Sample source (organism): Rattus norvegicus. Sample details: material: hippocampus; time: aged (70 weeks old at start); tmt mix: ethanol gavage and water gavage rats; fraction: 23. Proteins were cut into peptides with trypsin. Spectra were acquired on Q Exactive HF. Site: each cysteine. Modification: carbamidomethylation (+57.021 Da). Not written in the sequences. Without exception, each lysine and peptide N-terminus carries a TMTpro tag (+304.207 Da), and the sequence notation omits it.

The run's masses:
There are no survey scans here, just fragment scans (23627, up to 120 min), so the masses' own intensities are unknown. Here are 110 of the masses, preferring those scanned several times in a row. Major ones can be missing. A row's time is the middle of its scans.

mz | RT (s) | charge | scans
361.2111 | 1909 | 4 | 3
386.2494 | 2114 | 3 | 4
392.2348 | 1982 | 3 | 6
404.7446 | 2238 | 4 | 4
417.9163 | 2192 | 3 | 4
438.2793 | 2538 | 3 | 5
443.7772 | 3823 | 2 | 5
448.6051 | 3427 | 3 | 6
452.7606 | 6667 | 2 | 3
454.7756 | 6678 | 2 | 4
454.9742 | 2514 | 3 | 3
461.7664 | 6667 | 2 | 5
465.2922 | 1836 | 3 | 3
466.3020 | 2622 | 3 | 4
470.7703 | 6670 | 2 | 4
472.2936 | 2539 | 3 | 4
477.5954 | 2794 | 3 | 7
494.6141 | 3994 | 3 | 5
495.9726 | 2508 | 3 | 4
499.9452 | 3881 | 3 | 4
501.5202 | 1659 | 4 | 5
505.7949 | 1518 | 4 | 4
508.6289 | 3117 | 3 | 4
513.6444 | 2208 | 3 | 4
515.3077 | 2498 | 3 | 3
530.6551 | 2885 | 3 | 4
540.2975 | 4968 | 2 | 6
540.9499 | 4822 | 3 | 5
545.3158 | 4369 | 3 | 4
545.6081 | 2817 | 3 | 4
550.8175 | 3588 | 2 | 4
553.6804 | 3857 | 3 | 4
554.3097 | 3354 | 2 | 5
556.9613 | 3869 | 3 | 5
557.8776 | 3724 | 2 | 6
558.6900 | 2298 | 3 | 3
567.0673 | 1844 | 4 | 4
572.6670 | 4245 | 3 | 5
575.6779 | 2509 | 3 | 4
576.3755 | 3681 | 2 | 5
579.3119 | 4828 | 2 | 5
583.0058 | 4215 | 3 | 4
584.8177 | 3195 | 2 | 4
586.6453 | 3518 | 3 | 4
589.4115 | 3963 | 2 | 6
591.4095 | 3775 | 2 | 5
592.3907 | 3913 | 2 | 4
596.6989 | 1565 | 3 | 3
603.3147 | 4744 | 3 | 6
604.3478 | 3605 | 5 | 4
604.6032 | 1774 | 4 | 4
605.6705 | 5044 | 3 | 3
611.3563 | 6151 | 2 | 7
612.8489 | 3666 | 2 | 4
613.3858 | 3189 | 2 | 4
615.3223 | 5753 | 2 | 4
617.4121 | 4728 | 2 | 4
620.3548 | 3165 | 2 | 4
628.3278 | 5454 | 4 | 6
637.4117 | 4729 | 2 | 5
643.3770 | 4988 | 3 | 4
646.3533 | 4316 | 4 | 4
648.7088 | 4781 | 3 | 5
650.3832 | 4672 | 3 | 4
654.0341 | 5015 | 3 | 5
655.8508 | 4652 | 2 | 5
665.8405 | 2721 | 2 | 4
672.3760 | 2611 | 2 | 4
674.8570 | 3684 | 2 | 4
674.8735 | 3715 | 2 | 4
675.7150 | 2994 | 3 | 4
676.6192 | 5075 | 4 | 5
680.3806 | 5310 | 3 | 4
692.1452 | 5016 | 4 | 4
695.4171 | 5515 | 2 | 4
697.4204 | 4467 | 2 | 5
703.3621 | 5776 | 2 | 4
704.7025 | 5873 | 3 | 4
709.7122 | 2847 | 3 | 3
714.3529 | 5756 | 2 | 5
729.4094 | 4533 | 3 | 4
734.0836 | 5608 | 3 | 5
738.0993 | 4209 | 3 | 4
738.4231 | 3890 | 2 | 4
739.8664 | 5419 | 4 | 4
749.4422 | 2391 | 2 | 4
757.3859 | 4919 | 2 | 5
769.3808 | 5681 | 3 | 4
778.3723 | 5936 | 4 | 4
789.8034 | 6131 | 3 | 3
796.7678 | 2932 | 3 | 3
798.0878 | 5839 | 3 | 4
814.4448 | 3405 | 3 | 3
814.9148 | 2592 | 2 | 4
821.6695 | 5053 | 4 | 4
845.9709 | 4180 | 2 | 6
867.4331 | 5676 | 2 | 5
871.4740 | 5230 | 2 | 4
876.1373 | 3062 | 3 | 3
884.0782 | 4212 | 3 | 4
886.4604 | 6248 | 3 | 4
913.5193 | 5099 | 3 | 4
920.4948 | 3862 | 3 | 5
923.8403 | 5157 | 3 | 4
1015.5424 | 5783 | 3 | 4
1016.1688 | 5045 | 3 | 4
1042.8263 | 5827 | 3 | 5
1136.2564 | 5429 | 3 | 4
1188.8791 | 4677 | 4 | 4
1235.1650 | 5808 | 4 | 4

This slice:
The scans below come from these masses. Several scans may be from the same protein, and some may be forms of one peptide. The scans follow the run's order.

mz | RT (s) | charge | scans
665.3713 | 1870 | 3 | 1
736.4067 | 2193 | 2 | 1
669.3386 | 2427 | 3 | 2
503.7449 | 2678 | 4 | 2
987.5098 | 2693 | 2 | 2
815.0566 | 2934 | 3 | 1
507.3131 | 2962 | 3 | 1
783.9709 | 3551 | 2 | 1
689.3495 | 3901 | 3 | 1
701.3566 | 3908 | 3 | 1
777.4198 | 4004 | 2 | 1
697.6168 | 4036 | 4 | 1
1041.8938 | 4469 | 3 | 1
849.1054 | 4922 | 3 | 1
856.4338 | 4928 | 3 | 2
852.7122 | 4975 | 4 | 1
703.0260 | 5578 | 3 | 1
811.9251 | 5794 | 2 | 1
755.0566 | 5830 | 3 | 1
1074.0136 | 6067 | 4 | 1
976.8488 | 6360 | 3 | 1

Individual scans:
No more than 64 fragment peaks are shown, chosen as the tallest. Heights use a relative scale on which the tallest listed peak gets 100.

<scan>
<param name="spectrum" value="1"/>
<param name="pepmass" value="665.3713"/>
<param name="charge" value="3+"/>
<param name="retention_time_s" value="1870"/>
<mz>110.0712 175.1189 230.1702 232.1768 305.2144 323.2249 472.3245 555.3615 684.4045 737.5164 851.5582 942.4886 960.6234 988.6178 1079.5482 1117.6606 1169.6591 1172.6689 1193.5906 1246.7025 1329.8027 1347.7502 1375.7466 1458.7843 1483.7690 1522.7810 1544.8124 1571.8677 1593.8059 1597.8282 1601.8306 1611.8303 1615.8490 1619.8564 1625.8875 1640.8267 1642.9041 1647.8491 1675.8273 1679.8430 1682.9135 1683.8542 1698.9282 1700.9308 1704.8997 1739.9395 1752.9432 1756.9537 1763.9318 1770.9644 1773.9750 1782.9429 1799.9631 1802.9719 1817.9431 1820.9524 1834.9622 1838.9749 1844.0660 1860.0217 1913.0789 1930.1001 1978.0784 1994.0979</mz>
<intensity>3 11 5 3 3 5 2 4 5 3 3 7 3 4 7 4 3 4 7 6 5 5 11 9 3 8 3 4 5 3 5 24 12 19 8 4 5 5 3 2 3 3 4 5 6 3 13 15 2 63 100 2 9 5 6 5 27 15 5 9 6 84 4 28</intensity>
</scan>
Peak labels: y1 (175.1189); y4 (472.3245); b1 (737.5164); b2 (851.5582); b3 (988.6178); b4 (1117.6606); b5 (1246.7025); b6 (1375.7466); b7 (1522.7810); y5-64 (555.3615); y6-64 (684.4045); y8-64 (942.4886); y9-64 (1079.5482); y10-64 (1193.5906); b7-64 (1458.7843); b8-64 (1571.8677); b9-64 (1642.9041); b10-17 (1802.9719); a3 (960.6234); a6 (1347.7502); precursor (1994.0979); immonium H (110.0712); cleaved tag (305.2144)
Suggested sequence: KNHEEEM[Oxidation]LALR
Chance of being right: 0.90
Source protein: Keratin 15 (Krt16, Q6IFU9) (or a close relative), a common contaminant

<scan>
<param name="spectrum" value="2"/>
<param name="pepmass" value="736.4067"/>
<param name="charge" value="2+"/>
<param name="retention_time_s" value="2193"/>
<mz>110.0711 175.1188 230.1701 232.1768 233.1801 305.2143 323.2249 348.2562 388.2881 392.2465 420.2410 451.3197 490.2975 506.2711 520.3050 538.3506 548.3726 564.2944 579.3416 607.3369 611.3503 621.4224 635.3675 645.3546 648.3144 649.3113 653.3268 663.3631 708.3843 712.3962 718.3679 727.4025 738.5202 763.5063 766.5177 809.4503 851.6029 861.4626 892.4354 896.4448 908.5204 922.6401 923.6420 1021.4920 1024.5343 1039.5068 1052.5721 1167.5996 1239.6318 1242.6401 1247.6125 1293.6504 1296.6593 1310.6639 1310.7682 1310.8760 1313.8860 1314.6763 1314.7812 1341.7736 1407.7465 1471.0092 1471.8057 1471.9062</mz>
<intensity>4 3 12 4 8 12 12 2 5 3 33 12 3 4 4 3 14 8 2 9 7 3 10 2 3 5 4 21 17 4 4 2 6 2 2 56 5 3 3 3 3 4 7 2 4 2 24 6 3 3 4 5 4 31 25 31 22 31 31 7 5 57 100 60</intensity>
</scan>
Peak labels: y1 (451.3197); y2 (611.3503); y3 (712.3962); y4 (809.4503); y5 (908.5204); y7 (1052.5721); b1 (420.2410); b3 (564.2944); b4 (663.3631); b6 (861.4626); b7 (1021.4920); b4-18 (645.3546); a1 (392.2465); a4 (635.3675); precursor-18^2 (727.4025); precursor (1471.8057); cleaved tag (305.2143)
Suggested sequence: N[Deamidated]GSVPTCK
Chance of being right: 0.99
Source protein: Unconventional myosin-Ib (Myo1b, Q05096)

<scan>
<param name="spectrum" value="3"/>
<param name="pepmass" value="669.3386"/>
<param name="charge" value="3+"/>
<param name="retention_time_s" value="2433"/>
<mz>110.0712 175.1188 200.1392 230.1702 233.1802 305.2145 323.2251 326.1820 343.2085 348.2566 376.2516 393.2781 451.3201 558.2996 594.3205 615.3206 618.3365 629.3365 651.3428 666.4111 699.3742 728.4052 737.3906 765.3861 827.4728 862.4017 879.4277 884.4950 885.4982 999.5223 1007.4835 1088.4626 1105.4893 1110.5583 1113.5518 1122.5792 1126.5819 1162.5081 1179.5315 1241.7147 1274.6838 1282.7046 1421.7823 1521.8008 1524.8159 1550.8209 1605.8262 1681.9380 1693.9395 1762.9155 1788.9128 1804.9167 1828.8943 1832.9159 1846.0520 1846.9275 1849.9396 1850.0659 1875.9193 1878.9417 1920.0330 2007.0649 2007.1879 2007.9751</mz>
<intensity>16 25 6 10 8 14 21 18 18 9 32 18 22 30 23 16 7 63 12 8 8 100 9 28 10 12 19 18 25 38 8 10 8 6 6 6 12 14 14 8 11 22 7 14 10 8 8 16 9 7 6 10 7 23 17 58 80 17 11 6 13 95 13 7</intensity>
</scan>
Peak labels: y1 (175.1188); y3 (343.2085); y5 (558.2996); y6 (629.3365); y7 (728.4052); y8 (827.4728); y9 (884.4950); y10 (999.5223); b1 (376.2516); b2 (594.3205); b3 (651.3428); b4 (765.3861); b5 (879.4277); b6 (1007.4835); b8 (1179.5315); y3-17 (326.1820); y11-17 (1110.5583); b5-17 (862.4017); b7-17 (1105.4893); b8-17 (1162.5081); a1 (348.2566); a4 (737.3906); cleaved tag (305.2145)
Suggested sequence: AW[Dioxidation]GNNQDGVVASQPAR
Chance of being right: 0.90
Source protein: Synaptosomal-associated protein 25 (Snap25, P60881)

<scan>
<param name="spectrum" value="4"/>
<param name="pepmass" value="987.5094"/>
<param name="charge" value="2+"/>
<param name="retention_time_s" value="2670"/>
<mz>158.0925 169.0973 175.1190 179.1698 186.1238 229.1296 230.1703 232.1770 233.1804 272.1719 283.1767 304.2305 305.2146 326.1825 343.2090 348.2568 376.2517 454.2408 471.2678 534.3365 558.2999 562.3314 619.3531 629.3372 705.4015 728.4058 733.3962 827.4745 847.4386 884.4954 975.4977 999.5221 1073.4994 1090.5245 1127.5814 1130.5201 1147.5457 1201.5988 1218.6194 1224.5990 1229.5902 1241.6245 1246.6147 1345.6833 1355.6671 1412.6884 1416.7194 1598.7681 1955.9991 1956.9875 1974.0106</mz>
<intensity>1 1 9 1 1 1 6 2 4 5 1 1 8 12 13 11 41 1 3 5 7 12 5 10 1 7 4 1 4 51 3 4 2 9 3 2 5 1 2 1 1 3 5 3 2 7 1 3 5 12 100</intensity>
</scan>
Relative to scan 3, this peptide measures about 31.99 Da lighter. Shared peaks include that scan's y1, y3, y5, y6, y7, y8, y9 and y10. Shifted by that mass: scan 3's b2 to 562.3314, b3 to 619.3531, b4 to 733.3962, b5 to 847.4386, b6 to 975.4977.
Peak labels: y1 (175.1190); y3 (343.2090); y4 (471.2678); y5 (558.2999); y6 (629.3372); y7 (728.4058); y8 (827.4745); y9 (884.4954); y10 (999.5221); y11 (1127.5814); y12 (1241.6245); y13 (1355.6671); y14 (1412.6884); y15 (1598.7681); b1 (376.2517); b2 (562.3314); b3 (619.3531); b4 (733.3962); b5 (847.4386); b6 (975.4977); b7 (1090.5245); b8 (1147.5457); b9 (1246.6147); b10 (1345.6833); b11 (1416.7194); y1-17 (158.0925); y2-17 (229.1296); y3-17 (326.1825); y4-17 (454.2408); y12-17 (1224.5990); b7-17 (1073.4994); b8-17 (1130.5201); b9-17 (1229.5902); a1 (348.2568); a2 (534.3365); a4 (705.4015); a9 (1218.6194); precursor (1974.0106); internal-PA (169.0973); cleaved tag (305.2146)
Suggested sequence: AWGNNQDGVVASQPAR
Chance of being right: 0.99
Source protein: Synaptosomal-associated protein 25 (Snap25, P60881)

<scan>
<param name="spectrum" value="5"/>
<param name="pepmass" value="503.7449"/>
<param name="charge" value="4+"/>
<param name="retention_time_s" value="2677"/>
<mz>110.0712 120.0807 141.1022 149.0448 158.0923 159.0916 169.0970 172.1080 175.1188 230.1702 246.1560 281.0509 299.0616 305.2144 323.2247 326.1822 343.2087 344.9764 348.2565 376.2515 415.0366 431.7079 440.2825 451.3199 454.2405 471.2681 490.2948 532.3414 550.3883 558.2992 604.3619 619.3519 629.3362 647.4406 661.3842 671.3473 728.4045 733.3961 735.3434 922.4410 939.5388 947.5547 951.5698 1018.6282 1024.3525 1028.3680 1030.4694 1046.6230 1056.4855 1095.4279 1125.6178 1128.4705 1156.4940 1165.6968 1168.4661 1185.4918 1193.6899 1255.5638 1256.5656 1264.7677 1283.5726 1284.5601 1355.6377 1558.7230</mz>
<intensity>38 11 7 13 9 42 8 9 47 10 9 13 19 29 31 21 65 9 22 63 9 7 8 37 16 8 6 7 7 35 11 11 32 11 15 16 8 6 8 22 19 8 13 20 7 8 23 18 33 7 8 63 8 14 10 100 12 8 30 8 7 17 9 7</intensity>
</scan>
Compared with scan 4, this peptide measures about 37.95 Da heavier. Recurring here: that scan's b3, b4, y1, y3, y4, y5, y6 and y7. Moved by the same mass: that scan's b7 to 1128.4705, b8 to 1185.4918, b9 to 1284.5601.
Peak labels: y1 (175.1188); y2 (246.1560); y3 (343.2087); y3^2 (172.1080); y4 (471.2681); y5 (558.2992); y6 (629.3362); y7 (728.4045); b1 (376.2515); b3 (619.3519); b4 (733.3961); b7 (1128.4705); b8 (1185.4918); b9 (1284.5601); y1-17 (158.0923); y3-17 (326.1822); y4-17 (454.2405); b8-17 (1168.4661); a1 (348.2565); a9 (1256.5656); internal-PA-28 (141.1022); internal-PA (169.0970); immonium W (159.0916); cleaved tag (305.2144)
Suggested sequence: AWGNNQDGVVASQPAR plus a calcium ion in place of two protons (+37.947 Da), site not determined
Chance of being right: 0.90
Source protein: Synaptosomal-associated protein 25 (Snap25, P60881)

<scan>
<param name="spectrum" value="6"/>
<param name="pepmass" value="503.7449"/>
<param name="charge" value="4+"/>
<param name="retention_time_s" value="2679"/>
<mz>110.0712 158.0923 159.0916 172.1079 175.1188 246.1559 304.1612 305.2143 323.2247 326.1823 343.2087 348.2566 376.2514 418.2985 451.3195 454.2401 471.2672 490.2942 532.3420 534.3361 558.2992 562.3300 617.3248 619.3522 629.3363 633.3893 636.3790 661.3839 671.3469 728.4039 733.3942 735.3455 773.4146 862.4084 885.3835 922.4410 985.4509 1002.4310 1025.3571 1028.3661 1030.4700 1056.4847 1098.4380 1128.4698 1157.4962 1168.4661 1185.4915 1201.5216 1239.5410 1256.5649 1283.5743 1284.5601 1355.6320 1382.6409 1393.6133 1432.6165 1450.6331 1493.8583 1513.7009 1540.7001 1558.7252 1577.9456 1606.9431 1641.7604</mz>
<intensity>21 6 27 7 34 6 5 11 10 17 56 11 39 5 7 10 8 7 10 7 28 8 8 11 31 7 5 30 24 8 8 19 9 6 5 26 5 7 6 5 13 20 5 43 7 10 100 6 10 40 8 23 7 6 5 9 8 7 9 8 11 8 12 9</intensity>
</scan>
Same precursor as scan 5 and at about the same time. Recurring here: that scan's y1, y2, y3, y3^2, y4, y5, y6 and y7.
Peak labels: y1 (175.1188); y2 (246.1559); y3 (343.2087); y3^2 (172.1079); y4 (471.2672); y5 (558.2992); y6 (629.3363); y7 (728.4039); y13 (1393.6133); y14 (1450.6331); b1 (376.2514); b2 (562.3300); b3 (619.3522); b4 (733.3942); b7 (1128.4698); b8 (1185.4915); b9 (1284.5601); y1-17 (158.0923); y3-17 (326.1823); y4-17 (454.2401); y14-18 (1432.6165); b8-17 (1168.4661); a1 (348.2566); a2 (534.3361); a8 (1157.4962); a9 (1256.5649); immonium W (159.0916); cleaved tag (305.2143)
Suggested sequence: AWGNNQDGVVASQPAR with a calcium ion in place of two protons (+37.947 Da); the site is not settled
Chance of being right: 0.90
Source protein: Synaptosomal-associated protein 25 (Snap25, P60881)

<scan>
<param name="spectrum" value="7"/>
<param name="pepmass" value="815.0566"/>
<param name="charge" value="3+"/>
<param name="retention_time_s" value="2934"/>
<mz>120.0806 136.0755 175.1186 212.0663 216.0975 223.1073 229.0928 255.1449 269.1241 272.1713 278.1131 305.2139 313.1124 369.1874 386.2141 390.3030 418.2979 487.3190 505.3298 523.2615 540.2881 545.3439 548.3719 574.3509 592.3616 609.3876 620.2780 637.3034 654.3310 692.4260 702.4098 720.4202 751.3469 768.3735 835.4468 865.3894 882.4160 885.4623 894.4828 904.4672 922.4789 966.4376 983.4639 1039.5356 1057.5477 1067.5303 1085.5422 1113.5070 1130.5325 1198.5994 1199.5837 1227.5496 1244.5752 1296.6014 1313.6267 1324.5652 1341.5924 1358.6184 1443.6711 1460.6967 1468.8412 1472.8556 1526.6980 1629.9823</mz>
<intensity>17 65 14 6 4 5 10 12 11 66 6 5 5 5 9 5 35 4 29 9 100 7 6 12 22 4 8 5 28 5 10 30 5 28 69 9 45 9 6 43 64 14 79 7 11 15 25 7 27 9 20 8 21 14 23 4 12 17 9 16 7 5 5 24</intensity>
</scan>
Peak labels: y1 (175.1186); y2 (272.1713); y3 (386.2141); y5 (540.2881); y6 (654.3310); y7 (768.3735); y8 (882.4160); y9 (983.4639); y10 (1130.5325); y11 (1244.5752); y12 (1358.6184); b1 (418.2979); b2 (505.3298); b3 (592.3616); b4 (720.4202); b5 (835.4468); b6 (922.4789); b7 (1085.5422); b8 (1199.5837); b9 (1313.6267); b10 (1460.6967); y2-17 (255.1449); y3-17 (369.1874); y5-17 (523.2615); y6-17 (637.3034); y7-17 (751.3469); y8-17 (865.3894); y9-17 (966.4376); y10-17 (1113.5070); y11-17 (1227.5496); y12-17 (1341.5924); b2-18 (487.3190); b3-18 (574.3509); b4-18 (702.4098); b6-18 (904.4672); b7-18 (1067.5303); b9-17 (1296.6014); b10-17 (1443.6711); a1 (390.3030); a4 (692.4260); a6 (894.4828); a7 (1057.5477); internal-SQ (216.0975); internal-NN (229.0928); internal-NPG (269.1241); internal-YN (278.1131); immonium F (120.0806); immonium Y (136.0755); cleaved tag (305.2139)
Suggested sequence: LSSQDSYNNFTNNNPGNPR
Chance of being right: 0.99
Source protein: BCAS3 microtubule associated cell migration factor (Bcas3, A0A8I6GK77)

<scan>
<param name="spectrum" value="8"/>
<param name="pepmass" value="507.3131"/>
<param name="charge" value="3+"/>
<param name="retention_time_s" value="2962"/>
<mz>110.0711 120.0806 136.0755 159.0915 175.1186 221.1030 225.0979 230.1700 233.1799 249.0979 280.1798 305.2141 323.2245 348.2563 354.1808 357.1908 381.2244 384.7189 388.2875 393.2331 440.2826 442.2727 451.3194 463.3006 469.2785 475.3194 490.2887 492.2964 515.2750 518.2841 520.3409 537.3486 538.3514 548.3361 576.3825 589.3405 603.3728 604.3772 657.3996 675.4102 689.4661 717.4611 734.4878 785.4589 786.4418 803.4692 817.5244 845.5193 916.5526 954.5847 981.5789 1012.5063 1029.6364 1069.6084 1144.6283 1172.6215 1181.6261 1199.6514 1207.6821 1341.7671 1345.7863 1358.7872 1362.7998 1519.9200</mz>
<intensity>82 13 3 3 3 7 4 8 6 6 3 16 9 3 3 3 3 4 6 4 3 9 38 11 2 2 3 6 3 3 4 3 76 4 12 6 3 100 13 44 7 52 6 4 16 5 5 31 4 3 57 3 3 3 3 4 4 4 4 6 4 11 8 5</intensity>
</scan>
Peak labels: y1 (451.3194); y2 (538.3514); y3 (675.4102); y4 (803.4692); y5 (916.5526); y6 (1029.6364); b2 (604.3772); b3 (717.4611); b4 (845.5193); b6 (1069.6084); y2-18 (520.3409); y3-18 (657.3996); y4-18 (785.4589); y4-17 (786.4418); y4-18^2 (393.2331); a1 (463.3006); a2 (576.3825); a3 (689.4661); a4 (817.5244); precursor (1519.9200); internal-HS (225.0979); immonium H (110.0711); immonium W (159.0915); cleaved tag (305.2141)
Suggested sequence: WLIQHSK
Chance of being right: 0.99
Source protein: ADP-ribosylation factor-like protein 8B (Arl8b, Q66HA6)

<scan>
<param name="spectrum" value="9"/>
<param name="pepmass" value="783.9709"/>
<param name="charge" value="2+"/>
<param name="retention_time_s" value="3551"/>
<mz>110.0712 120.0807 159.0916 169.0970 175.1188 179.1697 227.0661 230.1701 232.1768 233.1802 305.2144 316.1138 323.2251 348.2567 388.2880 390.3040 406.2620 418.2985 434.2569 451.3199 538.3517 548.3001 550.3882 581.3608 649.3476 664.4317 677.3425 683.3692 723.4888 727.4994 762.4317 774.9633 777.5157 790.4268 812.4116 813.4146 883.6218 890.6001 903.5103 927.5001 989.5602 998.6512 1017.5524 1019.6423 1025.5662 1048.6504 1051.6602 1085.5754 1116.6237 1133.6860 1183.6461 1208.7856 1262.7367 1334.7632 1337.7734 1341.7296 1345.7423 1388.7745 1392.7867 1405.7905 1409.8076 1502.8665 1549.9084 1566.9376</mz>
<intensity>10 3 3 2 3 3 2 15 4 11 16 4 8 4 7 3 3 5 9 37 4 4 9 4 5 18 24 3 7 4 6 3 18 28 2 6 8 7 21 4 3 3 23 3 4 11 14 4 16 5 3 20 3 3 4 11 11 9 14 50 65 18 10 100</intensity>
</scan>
Peak labels: y1 (451.3199); y2 (550.3882); y3 (664.4317); y4 (777.5157); y5 (890.6001); y6 (1019.6423); y7 (1133.6860); b1 (434.2569); b2 (548.3001); b3 (677.3425); b4 (790.4268); b5 (903.5103); b6 (1017.5524); b7 (1116.6237); a1 (406.2620); a3 (649.3476); a4 (762.4317); a6 (989.5602); precursor-18^2 (774.9633); precursor (1566.9376); cleaved tag (305.2144)
Suggested sequence: ENEILNVK
Chance of being right: 0.99
Source protein: Coiled-coil domain-containing protein 141 (Ccdc141, D3ZEY0)

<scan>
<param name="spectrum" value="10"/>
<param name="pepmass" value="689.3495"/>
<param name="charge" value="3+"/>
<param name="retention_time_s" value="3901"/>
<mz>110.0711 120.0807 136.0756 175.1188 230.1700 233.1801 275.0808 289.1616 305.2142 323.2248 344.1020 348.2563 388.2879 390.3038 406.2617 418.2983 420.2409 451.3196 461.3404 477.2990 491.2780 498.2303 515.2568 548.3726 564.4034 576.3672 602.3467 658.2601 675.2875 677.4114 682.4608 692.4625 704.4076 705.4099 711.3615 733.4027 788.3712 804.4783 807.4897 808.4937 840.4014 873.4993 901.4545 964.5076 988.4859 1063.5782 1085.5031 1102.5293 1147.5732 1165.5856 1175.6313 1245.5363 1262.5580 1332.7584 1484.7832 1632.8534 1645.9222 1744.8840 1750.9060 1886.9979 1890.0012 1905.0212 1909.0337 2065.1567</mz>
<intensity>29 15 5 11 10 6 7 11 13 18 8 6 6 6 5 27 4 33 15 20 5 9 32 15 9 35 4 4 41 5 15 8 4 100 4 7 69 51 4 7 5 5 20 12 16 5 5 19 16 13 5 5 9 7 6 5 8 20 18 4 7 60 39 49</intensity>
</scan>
Peak labels: y1 (175.1188); y2 (289.1616); y4 (515.2568); y5 (675.2875); y6 (788.3712); y7 (901.4545); y8 (988.4859); y9 (1102.5293); y10 (1262.5580); b1 (406.2617); b2 (477.2990); b3 (576.3672); b4 (705.4099); b5 (804.4783); b6 (964.5076); b8 (1165.5856); y4-17 (498.2303); y5-17 (658.2601); y9-17 (1085.5031); y10-17 (1245.5363); b8-18 (1147.5732); a3 (548.3726); a4 (677.4114); internal-CN (275.0808); cleaved tag (305.2142)
Suggested sequence: TAVEVCNSILCPENR
Chance of being right: 0.99
Source protein: Transcription elongation factor, mitochondrial (Tefm, Q4KM51)
Apparently also in the isolation window: DALELRPAEWEK/3 at m/z 689.06, with y1 (451.3196); b2 (491.2780); b4 (733.4027); y6 (1063.5782); y8 (1332.7584); y11 (1645.9222)

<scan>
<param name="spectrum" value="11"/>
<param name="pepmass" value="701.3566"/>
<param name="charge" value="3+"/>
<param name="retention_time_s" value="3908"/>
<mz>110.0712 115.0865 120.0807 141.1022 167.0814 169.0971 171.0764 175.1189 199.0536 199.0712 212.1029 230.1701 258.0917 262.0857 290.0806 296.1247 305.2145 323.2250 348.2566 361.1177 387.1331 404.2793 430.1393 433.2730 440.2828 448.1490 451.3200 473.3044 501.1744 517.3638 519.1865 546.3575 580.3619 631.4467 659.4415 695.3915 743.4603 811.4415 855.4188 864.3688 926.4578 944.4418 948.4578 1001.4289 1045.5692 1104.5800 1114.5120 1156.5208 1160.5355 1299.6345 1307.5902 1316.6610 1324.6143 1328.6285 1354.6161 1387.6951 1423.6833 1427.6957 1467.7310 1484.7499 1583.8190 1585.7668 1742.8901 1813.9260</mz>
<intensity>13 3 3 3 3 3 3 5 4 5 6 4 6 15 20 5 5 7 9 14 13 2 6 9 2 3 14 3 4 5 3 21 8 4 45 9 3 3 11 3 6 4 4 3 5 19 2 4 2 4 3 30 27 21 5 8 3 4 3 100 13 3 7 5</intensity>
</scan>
Peak labels: y1 (451.3200); y2 (580.3619); y3 (695.3915); y4 (855.4188); y5 (926.4578); b1 (433.2730); b2 (546.3575); b3 (659.4415); b6 (1045.5692); a3 (631.4467); internal-PCE (387.1331); cleaved tag (305.2145)
Suggested sequence: QLLPCEMACN[Deamidated]EK
Chance of being right: 0.99
Source protein: N-acetylneuraminic acid synthase (Sialic acid synthase) (Predicted), isoform CRA_b (Nans_predicted, A6IJC3)

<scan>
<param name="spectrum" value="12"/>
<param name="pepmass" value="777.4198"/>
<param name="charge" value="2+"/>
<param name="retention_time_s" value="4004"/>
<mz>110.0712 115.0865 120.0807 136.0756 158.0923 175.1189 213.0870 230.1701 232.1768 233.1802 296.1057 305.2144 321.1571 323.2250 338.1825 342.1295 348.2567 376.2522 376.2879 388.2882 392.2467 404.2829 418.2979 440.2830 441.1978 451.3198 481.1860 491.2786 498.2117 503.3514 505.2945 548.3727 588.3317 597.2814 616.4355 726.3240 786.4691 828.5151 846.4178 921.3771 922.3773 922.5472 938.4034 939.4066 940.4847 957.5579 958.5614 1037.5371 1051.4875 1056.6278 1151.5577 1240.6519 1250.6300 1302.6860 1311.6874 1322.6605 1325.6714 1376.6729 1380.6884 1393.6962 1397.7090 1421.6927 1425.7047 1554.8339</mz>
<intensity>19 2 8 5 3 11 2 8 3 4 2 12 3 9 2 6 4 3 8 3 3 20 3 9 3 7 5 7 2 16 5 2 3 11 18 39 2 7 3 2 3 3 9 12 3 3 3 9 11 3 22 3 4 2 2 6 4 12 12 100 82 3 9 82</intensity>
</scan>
Peak labels: y1 (175.1189); y2 (338.1825); y3 (498.2117); y4 (597.2814); y5 (726.3240); y7 (938.4034); y8 (1051.4875); b1 (404.2829); b2 (503.3514); b3 (616.4355); b5 (828.5151); b6 (957.5579); b7 (1056.6278); y1-17 (158.0923); y2-17 (321.1571); y3-17 (481.1860); y7-17 (921.3771); a1 (376.2879); internal-PDE (342.1295); internal-PDEV (441.1978); immonium Y (136.0756); cleaved tag (305.2144); b6 isotope (958.5614)
Suggested sequence: VVLPDEVCYR
Chance of being right: 0.99
Source protein: DENN domain containing 4B (Dennd4b, F1LTT7)

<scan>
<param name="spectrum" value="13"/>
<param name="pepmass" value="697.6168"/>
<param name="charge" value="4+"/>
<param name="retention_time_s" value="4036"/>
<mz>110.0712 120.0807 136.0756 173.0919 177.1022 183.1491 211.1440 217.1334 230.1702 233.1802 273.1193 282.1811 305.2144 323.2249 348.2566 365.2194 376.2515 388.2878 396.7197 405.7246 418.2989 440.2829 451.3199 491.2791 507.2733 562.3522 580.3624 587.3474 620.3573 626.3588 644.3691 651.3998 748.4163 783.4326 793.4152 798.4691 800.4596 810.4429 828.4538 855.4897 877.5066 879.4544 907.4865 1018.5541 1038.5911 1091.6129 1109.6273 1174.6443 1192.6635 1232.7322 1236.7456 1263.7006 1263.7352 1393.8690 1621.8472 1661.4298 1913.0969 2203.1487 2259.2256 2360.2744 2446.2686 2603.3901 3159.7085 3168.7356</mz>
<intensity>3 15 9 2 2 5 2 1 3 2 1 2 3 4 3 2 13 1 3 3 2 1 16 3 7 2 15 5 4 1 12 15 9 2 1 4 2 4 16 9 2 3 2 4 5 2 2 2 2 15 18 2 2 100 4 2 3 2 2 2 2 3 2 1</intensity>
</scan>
Peak labels: y1 (451.3199); y2 (580.3624); y3 (651.3998); y4 (798.4691); y5 (855.4897); y6 (1018.5541); b1 (376.2515); b3 (587.3474); b4 (644.3691); b6 (828.4538); b8 (1038.5911); b9 (1109.6273); y2-18 (562.3522); b4-18 (626.3588); b6-18 (810.4429); b9-18 (1091.6129); b10-18 (1192.6635); b11-18 (1263.7006); a1 (348.2566); a6 (800.4596); internal-AT (173.0919); internal-PI-28 (183.1491); internal-PI (211.1440); internal-SGQ (273.1193); internal-PIA (282.1811); immonium F (120.0807); immonium Y (136.0756); cleaved tag (305.2144)
Suggested sequence: APNGPSPIATASGQSEYGFAEK
Chance of being right: 0.99
Source protein: Similar to CG31653-PA, isoform CRA_a (Bltp3b, A6IFS5)

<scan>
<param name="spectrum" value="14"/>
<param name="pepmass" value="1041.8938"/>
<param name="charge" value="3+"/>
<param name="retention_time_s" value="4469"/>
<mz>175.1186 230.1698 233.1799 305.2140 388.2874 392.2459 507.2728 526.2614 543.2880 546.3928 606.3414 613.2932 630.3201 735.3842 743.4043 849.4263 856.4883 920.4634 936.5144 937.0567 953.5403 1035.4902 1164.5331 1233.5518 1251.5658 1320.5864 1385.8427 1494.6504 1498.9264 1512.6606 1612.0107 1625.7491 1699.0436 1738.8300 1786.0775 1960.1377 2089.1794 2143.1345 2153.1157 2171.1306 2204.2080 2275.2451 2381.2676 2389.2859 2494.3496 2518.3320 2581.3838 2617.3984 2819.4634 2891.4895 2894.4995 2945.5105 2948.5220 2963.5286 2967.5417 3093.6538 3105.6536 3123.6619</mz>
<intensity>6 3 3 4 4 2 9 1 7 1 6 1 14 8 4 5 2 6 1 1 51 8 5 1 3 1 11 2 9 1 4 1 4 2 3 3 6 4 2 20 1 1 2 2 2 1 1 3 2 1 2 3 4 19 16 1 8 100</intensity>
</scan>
Peak labels: y1 (175.1186); y5 (543.2880); y6 (630.3201); y7 (743.4043); y8 (856.4883); y9 (953.5403); y10 (1385.8427); y11 (1498.9264); y12 (1612.0107); y13 (1699.0436); y14 (1786.0775); y15^2 (937.0567); y16 (1960.1377); y17 (2089.1794); y18 (2204.2080); y19 (2275.2451); y20 (2389.2859); y21 (2518.3320); y22 (2617.3984); b1 (392.2459); b2 (507.2728); b3 (606.3414); b4 (735.3842); b5 (849.4263); b6 (920.4634); b7 (1035.4902); b8 (1164.5331); b9 (1251.5658); b12 (1512.6606); b13 (1625.7491); b14 (1738.8300); b15 (2171.1306); b17 (2381.2676); b18 (2494.3496); b19 (2581.3838); y5-17 (526.2614); y6-17 (613.2932); y9-17 (936.5144); b9-18 (1233.5518); b10-18 (1320.5864); b12-18 (1494.6504); b15-18 (2153.1157); a15 (2143.1345); precursor (3123.6619); internal-LK (546.3928); cleaved tag (305.2140)
Suggested sequence: SDVENADESSSSILKPLISPAAER
Chance of being right: 0.99
Source protein: Electrogenic sodium bicarbonate cotransporter 1 (Slc4a4, Q9JI66)

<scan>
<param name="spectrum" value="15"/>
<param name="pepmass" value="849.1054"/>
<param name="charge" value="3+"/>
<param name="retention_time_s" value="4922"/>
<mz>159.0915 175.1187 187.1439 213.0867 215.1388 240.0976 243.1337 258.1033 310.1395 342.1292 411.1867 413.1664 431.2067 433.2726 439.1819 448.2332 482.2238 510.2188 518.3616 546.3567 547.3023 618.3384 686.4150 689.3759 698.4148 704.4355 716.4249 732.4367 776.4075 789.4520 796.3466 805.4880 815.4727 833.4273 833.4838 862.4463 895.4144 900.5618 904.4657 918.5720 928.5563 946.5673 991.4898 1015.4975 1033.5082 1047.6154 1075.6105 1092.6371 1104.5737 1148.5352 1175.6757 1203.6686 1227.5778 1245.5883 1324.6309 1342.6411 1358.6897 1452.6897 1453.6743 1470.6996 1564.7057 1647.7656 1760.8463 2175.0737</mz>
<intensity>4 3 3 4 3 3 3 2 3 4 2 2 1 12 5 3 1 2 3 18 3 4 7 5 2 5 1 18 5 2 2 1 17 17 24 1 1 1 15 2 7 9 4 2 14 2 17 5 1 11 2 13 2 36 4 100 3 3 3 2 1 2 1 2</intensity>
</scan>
Peak labels: y1 (175.1187); y3 (448.2332); y4 (547.3023); y5 (618.3384); y6 (689.3759); y7 (776.4075); y8 (833.4273); y9 (904.4657); y10 (1033.5082); y11 (1148.5352); y12 (1245.5883); y13 (1342.6411); y14 (1470.6996); b1 (433.2726); b2 (546.3567); b3 (732.4367); b4 (833.4838); b5 (946.5673); b6 (1075.6105); b7 (1203.6686); y3-17 (431.2067); y10-18 (1015.4975); y12-18 (1227.5778); y13-18 (1324.6309); y14-18 (1452.6897); y14-17 (1453.6743); b4-18 (815.4727); b5-18 (928.5563); a2 (518.3616); a3 (704.4355); a4 (805.4880); a5 (918.5720); a6 (1047.6154); a7 (1175.6757); internal-TL-28 (187.1439); internal-PD (213.0867); internal-TL (215.1388); internal-LE (243.1337); internal-PPD (310.1395); internal-PDE (342.1292); internal-PDEA (413.1664); internal-PPDE (439.1819); internal-PPDEA (510.2188); immonium W (159.0915)
Suggested sequence: QIWTLEQPPDEAGSAAVCLR
Chance of being right: 0.99
Source protein: Fascin (Fscn1, P85845)

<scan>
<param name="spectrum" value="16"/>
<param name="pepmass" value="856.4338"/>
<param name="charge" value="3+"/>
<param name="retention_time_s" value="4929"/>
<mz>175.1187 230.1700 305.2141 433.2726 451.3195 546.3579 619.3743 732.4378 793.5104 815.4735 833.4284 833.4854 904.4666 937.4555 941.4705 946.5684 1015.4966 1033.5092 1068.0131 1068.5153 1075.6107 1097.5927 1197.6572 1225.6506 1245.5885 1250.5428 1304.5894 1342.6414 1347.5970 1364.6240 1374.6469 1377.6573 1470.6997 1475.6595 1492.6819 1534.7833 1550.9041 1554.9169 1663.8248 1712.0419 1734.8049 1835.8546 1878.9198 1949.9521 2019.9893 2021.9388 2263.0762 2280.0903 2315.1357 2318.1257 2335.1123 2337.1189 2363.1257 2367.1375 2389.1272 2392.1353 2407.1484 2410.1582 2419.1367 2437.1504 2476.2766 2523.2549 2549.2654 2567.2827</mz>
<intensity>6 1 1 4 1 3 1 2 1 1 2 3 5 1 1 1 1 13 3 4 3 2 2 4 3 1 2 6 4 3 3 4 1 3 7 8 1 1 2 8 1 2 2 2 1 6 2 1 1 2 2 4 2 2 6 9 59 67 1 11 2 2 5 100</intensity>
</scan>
Against scan 15, this peptide measures about 21.99 Da heavier. Shared peaks include scan 15's b5, y1, y8, y9, y10, y12, y13 and y14. Shifted by that mass: that scan's b6 to 1097.5927, b7 to 1225.6506.
Peak labels: y1 (175.1187); y8 (833.4284); y9 (904.4666); y10 (1033.5092); y12 (1245.5885); y13 (1342.6414); y14 (1470.6997); y16 (1734.8049); y17 (1835.8546); y18 (2021.9388); y19^2 (1068.0131); b1 (433.2726); b2 (546.3579); b3 (732.4378); b4 (833.4854); b5 (946.5684); b6 (1097.5927); b7 (1225.6506); b10 (1534.7833); b11 (1663.8248); b14 (1878.9198); b15 (1949.9521); b18 (2280.0903); y10-18 (1015.4966); b4-18 (815.4735); b18-17 (2263.0762); a7 (1197.6572); precursor (2567.2827); cleaved tag (305.2141); y19^2 isotope (1068.5153)
Suggested sequence: QIWTLEQPPDEAGSAAVCLR, carrying a sodium ion in place of a proton (+21.982 Da) at an undetermined site
Chance of being right: 0.90
Source protein: Fascin (Fscn1, P85845)

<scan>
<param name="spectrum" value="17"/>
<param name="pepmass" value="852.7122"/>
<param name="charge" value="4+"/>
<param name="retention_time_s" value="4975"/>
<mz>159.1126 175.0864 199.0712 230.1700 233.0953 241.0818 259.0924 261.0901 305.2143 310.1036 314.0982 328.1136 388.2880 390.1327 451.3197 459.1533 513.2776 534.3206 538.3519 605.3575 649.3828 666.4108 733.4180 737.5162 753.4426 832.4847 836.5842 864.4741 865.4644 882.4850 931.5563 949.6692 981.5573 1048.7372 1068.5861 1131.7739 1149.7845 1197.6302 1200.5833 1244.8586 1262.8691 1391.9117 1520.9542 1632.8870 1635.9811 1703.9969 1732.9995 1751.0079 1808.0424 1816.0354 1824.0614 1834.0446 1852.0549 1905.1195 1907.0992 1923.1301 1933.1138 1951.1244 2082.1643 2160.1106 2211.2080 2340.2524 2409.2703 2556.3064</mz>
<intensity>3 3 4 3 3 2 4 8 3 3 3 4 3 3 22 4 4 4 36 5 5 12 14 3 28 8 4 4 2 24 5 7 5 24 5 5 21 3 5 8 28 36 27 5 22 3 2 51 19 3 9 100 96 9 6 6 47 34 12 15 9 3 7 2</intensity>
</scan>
Peak labels: y1 (451.3197); y2 (538.3519); y3 (666.4108); y4 (753.4426); y5 (882.4850); y6 (981.5573); y7 (1068.5861); y8 (1197.6302); b1 (737.5162); b2 (836.5842); b3 (949.6692); b4 (1048.7372); b5 (1149.7845); b6 (1262.8691); b7 (1391.9117); b8 (1520.9542); b9 (1635.9811); b10 (1751.0079); b11 (1852.0549); b12 (1951.1244); b13 (2082.1643); b14 (2211.2080); b15 (2340.2524); y3-17 (649.3828); y5-18 (864.4741); y5-17 (865.4644); b5-18 (1131.7739); b6-18 (1244.8586); b10-18 (1732.9995); b11-18 (1834.0446); b12-18 (1933.1138); b16-18 (2409.2703); a11 (1824.0614); a12 (1923.1301); internal-ME-28 (233.0953); internal-EE-18 (241.0818); internal-EE (259.0924); internal-ME (261.0901); internal-MEE (390.1327); cleaved tag (305.2143)
Suggested sequence: KVLVTIEEDDTVMEESVESQSK
Chance of being right: 0.99
Source protein: N-acetylneuraminic acid synthase (Sialic acid synthase) (Predicted), isoform CRA_b (Nans_predicted, A6IJC3)

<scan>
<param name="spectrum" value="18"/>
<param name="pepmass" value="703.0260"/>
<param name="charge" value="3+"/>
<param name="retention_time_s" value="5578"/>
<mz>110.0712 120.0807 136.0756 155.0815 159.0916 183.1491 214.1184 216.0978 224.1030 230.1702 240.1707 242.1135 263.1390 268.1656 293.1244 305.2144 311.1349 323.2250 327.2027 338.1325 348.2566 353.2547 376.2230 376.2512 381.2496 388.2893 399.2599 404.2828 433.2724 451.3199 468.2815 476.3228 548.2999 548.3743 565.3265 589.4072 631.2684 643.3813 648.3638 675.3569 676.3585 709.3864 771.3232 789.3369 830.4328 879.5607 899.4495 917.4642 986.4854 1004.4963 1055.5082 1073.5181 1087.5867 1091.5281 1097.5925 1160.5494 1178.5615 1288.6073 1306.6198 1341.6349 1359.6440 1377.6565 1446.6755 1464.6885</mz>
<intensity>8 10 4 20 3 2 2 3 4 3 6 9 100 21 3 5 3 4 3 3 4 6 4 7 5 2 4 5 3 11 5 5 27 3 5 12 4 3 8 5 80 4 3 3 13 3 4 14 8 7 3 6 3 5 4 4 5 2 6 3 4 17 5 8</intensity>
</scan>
Peak labels: y2 (263.1390); y3 (376.2230); y6 (643.3813); b1 (376.2512); b2 (433.2724); b3 (548.2999); b4 (676.3585); b6 (830.4328); b7 (917.4642); b8 (1004.4963); b9 (1091.5281); b10 (1178.5615); b11 (1306.6198); b12 (1377.6565); b13 (1464.6885); b7-18 (899.4495); b8-18 (986.4854); b9-18 (1073.5181); b10-18 (1160.5494); b11-18 (1288.6073); b12-18 (1359.6440); b13-18 (1446.6755); a1 (348.2566); a4 (648.3638); internal-PG (155.0815); internal-SQ (216.0978); internal-PGS-18 (224.1030); internal-PGS (242.1135); internal-PGL (268.1656); internal-PGLL (381.2496); immonium F (120.0807); cleaved tag (305.2144)
Suggested sequence: AGDQPGSSSSQASPGLLPF
Chance of being right: 0.99
Source protein: WD repeat-containing protein 81 (Wdr81, D4A929)

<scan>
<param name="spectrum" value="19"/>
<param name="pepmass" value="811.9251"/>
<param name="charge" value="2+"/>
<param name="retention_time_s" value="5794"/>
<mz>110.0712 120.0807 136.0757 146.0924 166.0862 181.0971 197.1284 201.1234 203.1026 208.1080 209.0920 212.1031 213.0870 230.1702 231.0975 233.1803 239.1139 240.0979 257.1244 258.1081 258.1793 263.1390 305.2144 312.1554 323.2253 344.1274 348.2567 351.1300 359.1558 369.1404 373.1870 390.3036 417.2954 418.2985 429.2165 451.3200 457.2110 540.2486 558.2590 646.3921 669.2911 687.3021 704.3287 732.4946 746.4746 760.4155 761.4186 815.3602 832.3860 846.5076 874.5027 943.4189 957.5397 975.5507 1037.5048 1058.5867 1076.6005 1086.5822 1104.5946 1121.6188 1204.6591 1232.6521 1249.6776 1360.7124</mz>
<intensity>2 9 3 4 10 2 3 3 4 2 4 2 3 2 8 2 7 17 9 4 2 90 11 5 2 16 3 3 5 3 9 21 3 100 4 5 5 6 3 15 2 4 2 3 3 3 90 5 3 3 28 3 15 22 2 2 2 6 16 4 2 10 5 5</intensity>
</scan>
Peak labels: y1 (166.0862); y2 (263.1390); b1 (418.2985); b3 (646.3921); b4 (761.4186); b5 (874.5027); b6 (975.5507); b7 (1104.5946); b8 (1232.6521); b9 (1360.7124); y3-18 (373.1870); b6-18 (957.5397); b7-18 (1086.5822); a1 (390.3036); a5 (846.5076); a7 (1076.6005); a8 (1204.6591); internal-TE-28 (203.1026); internal-TE-18 (213.0870); internal-TE (231.0975); internal-EQ-18 (240.0979); internal-QQ (257.1244); internal-EQ (258.1081); internal-PMD (344.1274); internal-TEQ (359.1558); internal-PMDI (457.2110); internal-PMDIT (558.2590); internal-PMDITE (687.3021); immonium F (120.0807); cleaved tag (305.2144)
Suggested sequence: IPMDITEQQPF
Chance of being right: 0.99
Source protein: Electrogenic sodium bicarbonate cotransporter 1 (Slc4a4, Q9JI66)

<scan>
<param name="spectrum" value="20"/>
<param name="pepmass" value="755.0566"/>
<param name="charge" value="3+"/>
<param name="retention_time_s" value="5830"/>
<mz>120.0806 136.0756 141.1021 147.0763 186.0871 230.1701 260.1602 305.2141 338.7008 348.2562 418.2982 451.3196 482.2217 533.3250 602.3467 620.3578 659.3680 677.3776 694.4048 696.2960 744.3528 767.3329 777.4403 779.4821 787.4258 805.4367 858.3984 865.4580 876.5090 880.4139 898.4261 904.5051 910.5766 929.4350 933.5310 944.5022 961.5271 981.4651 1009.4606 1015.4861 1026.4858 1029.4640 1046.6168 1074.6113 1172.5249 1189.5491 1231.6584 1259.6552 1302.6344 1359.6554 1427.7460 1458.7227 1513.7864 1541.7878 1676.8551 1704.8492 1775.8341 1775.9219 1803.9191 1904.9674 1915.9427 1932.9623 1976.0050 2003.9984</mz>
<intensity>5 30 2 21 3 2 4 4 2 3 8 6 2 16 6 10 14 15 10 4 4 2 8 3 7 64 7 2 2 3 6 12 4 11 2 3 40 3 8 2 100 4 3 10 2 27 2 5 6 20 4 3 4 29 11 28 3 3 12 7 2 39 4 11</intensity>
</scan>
Peak labels: y1 (147.0763); y2 (260.1602); y4 (482.2217); y6 (744.3528); y7 (858.3984); y8 (929.4350); y9 (1026.4858); y10 (1189.5491); y11 (1302.6344); y12 (1359.6554); y13 (1458.7227); b1 (418.2982); b2 (533.3250); b3 (620.3578); b4 (677.3776); b5 (805.4367); b6 (904.5051); b7 (961.5271); b8 (1074.6113); b15 (1932.9623); b16 (2003.9984); y9-17 (1009.4606); y10-17 (1172.5249); b3-18 (602.3467); b4-18 (659.3680); b5-18 (787.4258); b7-17 (944.5022); b15-17 (1915.9427); a5 (777.4403); a6 (876.5090); a7 (933.5310); a8 (1046.6168); a15 (1904.9674); a16 (1976.0050); internal-GQ (186.0871); internal-PANYVE[Cation:Na] (696.2960); immonium Y (136.0756); cleaved tag (305.2141)
Suggested sequence: LDSGQVGLYPANYVEAIQ, carrying a sodium ion in place of a proton (+21.982 Da) at an undetermined site
Chance of being right: 0.90
Source protein: Protein kinase C and casein kinase substrate in neurons 2 protein (Pacsin2, Q9QY17)

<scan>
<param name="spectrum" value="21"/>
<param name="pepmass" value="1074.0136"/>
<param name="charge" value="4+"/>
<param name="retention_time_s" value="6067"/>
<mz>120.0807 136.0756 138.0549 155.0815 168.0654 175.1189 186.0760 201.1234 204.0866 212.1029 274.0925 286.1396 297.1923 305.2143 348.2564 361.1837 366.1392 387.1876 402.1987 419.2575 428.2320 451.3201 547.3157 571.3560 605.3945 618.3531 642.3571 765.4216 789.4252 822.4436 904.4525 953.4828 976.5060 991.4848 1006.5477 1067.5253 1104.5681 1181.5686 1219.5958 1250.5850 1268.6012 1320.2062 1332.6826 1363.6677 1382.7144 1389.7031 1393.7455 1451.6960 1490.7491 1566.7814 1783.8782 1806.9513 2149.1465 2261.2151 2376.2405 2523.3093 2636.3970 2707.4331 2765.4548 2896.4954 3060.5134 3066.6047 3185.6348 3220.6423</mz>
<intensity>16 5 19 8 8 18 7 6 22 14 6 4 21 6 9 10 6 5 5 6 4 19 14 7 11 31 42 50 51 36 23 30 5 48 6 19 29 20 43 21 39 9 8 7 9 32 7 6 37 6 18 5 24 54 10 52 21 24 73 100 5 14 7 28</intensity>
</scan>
Peak labels: y1 (175.1189); y3 (361.1837); y6 (642.3571); y7 (789.4252); y8 (904.4525); y9 (991.4848); y10 (1104.5681); y11 (1219.5958); y12 (1332.6826); y13 (1389.7031); y14 (1490.7491); b1 (419.2575); b2 (547.3157); b3 (618.3531); b4 (765.4216); b5 (822.4436); b6 (953.4828); b7 (1067.5253); b8 (1181.5686); b9 (1268.6012); b9-18 (1250.5850); b10-18 (1363.6677); b11-17 (1451.6960); internal-SL (201.1234); internal-GLD (286.1396); internal-TGLD (387.1876); internal-NSLS (402.1987); immonium F (120.0807); cleaved tag (305.2143)
Suggested sequence: NQAFGMNNSLSSNIFNGTDGSENVTGLDLSDFPALADR
Chance of being right: 0.99
Source protein: CCR4-NOT transcription complex, subunit 2 (Cnot2, A0A8I5Y9U2)

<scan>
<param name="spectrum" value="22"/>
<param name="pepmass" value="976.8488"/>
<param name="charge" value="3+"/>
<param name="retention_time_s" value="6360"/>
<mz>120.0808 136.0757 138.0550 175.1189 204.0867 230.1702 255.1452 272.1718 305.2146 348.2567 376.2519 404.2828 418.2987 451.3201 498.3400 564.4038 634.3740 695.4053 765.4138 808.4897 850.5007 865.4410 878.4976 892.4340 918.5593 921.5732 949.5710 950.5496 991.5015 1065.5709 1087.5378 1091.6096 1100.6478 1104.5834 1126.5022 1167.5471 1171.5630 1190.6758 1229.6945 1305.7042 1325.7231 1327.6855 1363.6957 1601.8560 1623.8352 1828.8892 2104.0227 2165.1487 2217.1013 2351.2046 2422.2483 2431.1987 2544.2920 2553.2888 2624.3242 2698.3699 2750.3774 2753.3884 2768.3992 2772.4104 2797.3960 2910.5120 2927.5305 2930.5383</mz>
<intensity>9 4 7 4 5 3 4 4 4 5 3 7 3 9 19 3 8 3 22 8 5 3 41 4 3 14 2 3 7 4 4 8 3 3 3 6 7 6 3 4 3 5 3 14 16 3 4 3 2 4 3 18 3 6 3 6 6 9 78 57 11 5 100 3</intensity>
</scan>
Peak labels: y1 (175.1189); y8 (950.5496); y9 (1065.5709); y11 (1325.7231); b6 (892.4340); b7 (991.5015); b8 (1104.5834); immonium F (120.0808); cleaved tag (305.2146)
Suggested sequence: DAEASNVLVGEVDFLDTPFIAFVR
Chance of being right: 0.90
Source protein: Electrogenic sodium bicarbonate cotransporter 1 (Slc4a4, Q9JI66)

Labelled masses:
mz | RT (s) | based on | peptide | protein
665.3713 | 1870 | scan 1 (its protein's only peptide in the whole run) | KNHEEEM[Oxidation]LALR | Krt16 (or a close relative), a contaminant (rests on one peptide)
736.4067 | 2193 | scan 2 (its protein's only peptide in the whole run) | N[Deamidated]GSVPTCK | Myo1b (rests on one peptide)
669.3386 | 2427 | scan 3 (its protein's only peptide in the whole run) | AW[Dioxidation]GNNQDGVVASQPAR | Snap25 (rests on one peptide)
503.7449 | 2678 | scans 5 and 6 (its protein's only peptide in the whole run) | AWGNNQDGVVASQPAR with a calcium ion in place of two protons (+37.947 Da); the site is not settled | Snap25 (rests on one peptide)
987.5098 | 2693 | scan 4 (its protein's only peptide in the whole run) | AWGNNQDGVVASQPAR | Snap25 (rests on one peptide)
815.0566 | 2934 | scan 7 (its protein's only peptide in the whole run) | LSSQDSYNNFTNNNPGNPR | Bcas3 (rests on one peptide)
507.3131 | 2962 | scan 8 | WLIQHSK | Arl8b
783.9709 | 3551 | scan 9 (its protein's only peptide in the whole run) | ENEILNVK | Ccdc141 (rests on one peptide)
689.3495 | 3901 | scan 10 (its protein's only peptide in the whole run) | TAVEVCNSILCPENR | Tefm (rests on one peptide)
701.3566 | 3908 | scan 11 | QLLPCEMACN[Deamidated]EK | N-acetylneuraminic acid synthase (Sialic acid synthase) (Predicted), isoform CRA_b (A6IJC3)
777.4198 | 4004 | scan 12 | VVLPDEVCYR | Dennd4b
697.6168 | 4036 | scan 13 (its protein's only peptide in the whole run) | APNGPSPIATASGQSEYGFAEK | Bltp3b (rests on one peptide)
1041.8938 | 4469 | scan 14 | SDVENADESSSSILKPLISPAAER | Slc4a4
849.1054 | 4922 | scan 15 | QIWTLEQPPDEAGSAAVCLR | Fscn1
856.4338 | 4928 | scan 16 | QIWTLEQPPDEAGSAAVCLR with a sodium ion in place of a proton (+21.982 Da) (unlocalised) | Fscn1
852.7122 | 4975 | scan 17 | KVLVTIEEDDTVMEESVESQSK | N-acetylneuraminic acid synthase (Sialic acid synthase) (Predicted), isoform CRA_b (A6IJC3)
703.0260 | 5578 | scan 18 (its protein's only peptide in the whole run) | AGDQPGSSSSQASPGLLPF | Wdr81 (rests on one peptide)
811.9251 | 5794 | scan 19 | IPMDITEQQPF | Slc4a4
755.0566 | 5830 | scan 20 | LDSGQVGLYPANYVEAIQ and a sodium ion in place of a proton (+21.982 Da), position not fixed by the fragments | Pacsin2
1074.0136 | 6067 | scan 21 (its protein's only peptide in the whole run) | NQAFGMNNSLSSNIFNGTDGSENVTGLDLSDFPALADR | Cnot2 (rests on one peptide)
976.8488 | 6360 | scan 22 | DAEASNVLVGEVDFLDTPFIAFVR | Slc4a4

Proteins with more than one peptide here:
- Scans 11 and 17: 2 peptides of N-acetylneuraminic acid synthase (Sialic acid synthase) (Predicted), isoform CRA_b (Nans_predicted, A6IJC3). These scans cover residues 207-218 and 262-283 of its 287 residues.
- Scans 14, 19 and 22: 3 peptides of Electrogenic sodium bicarbonate cotransporter 1 (Slc4a4, Q9JI66). These scans cover residues 68-91, 281-304 and 1047-1057 of its 1079 residues.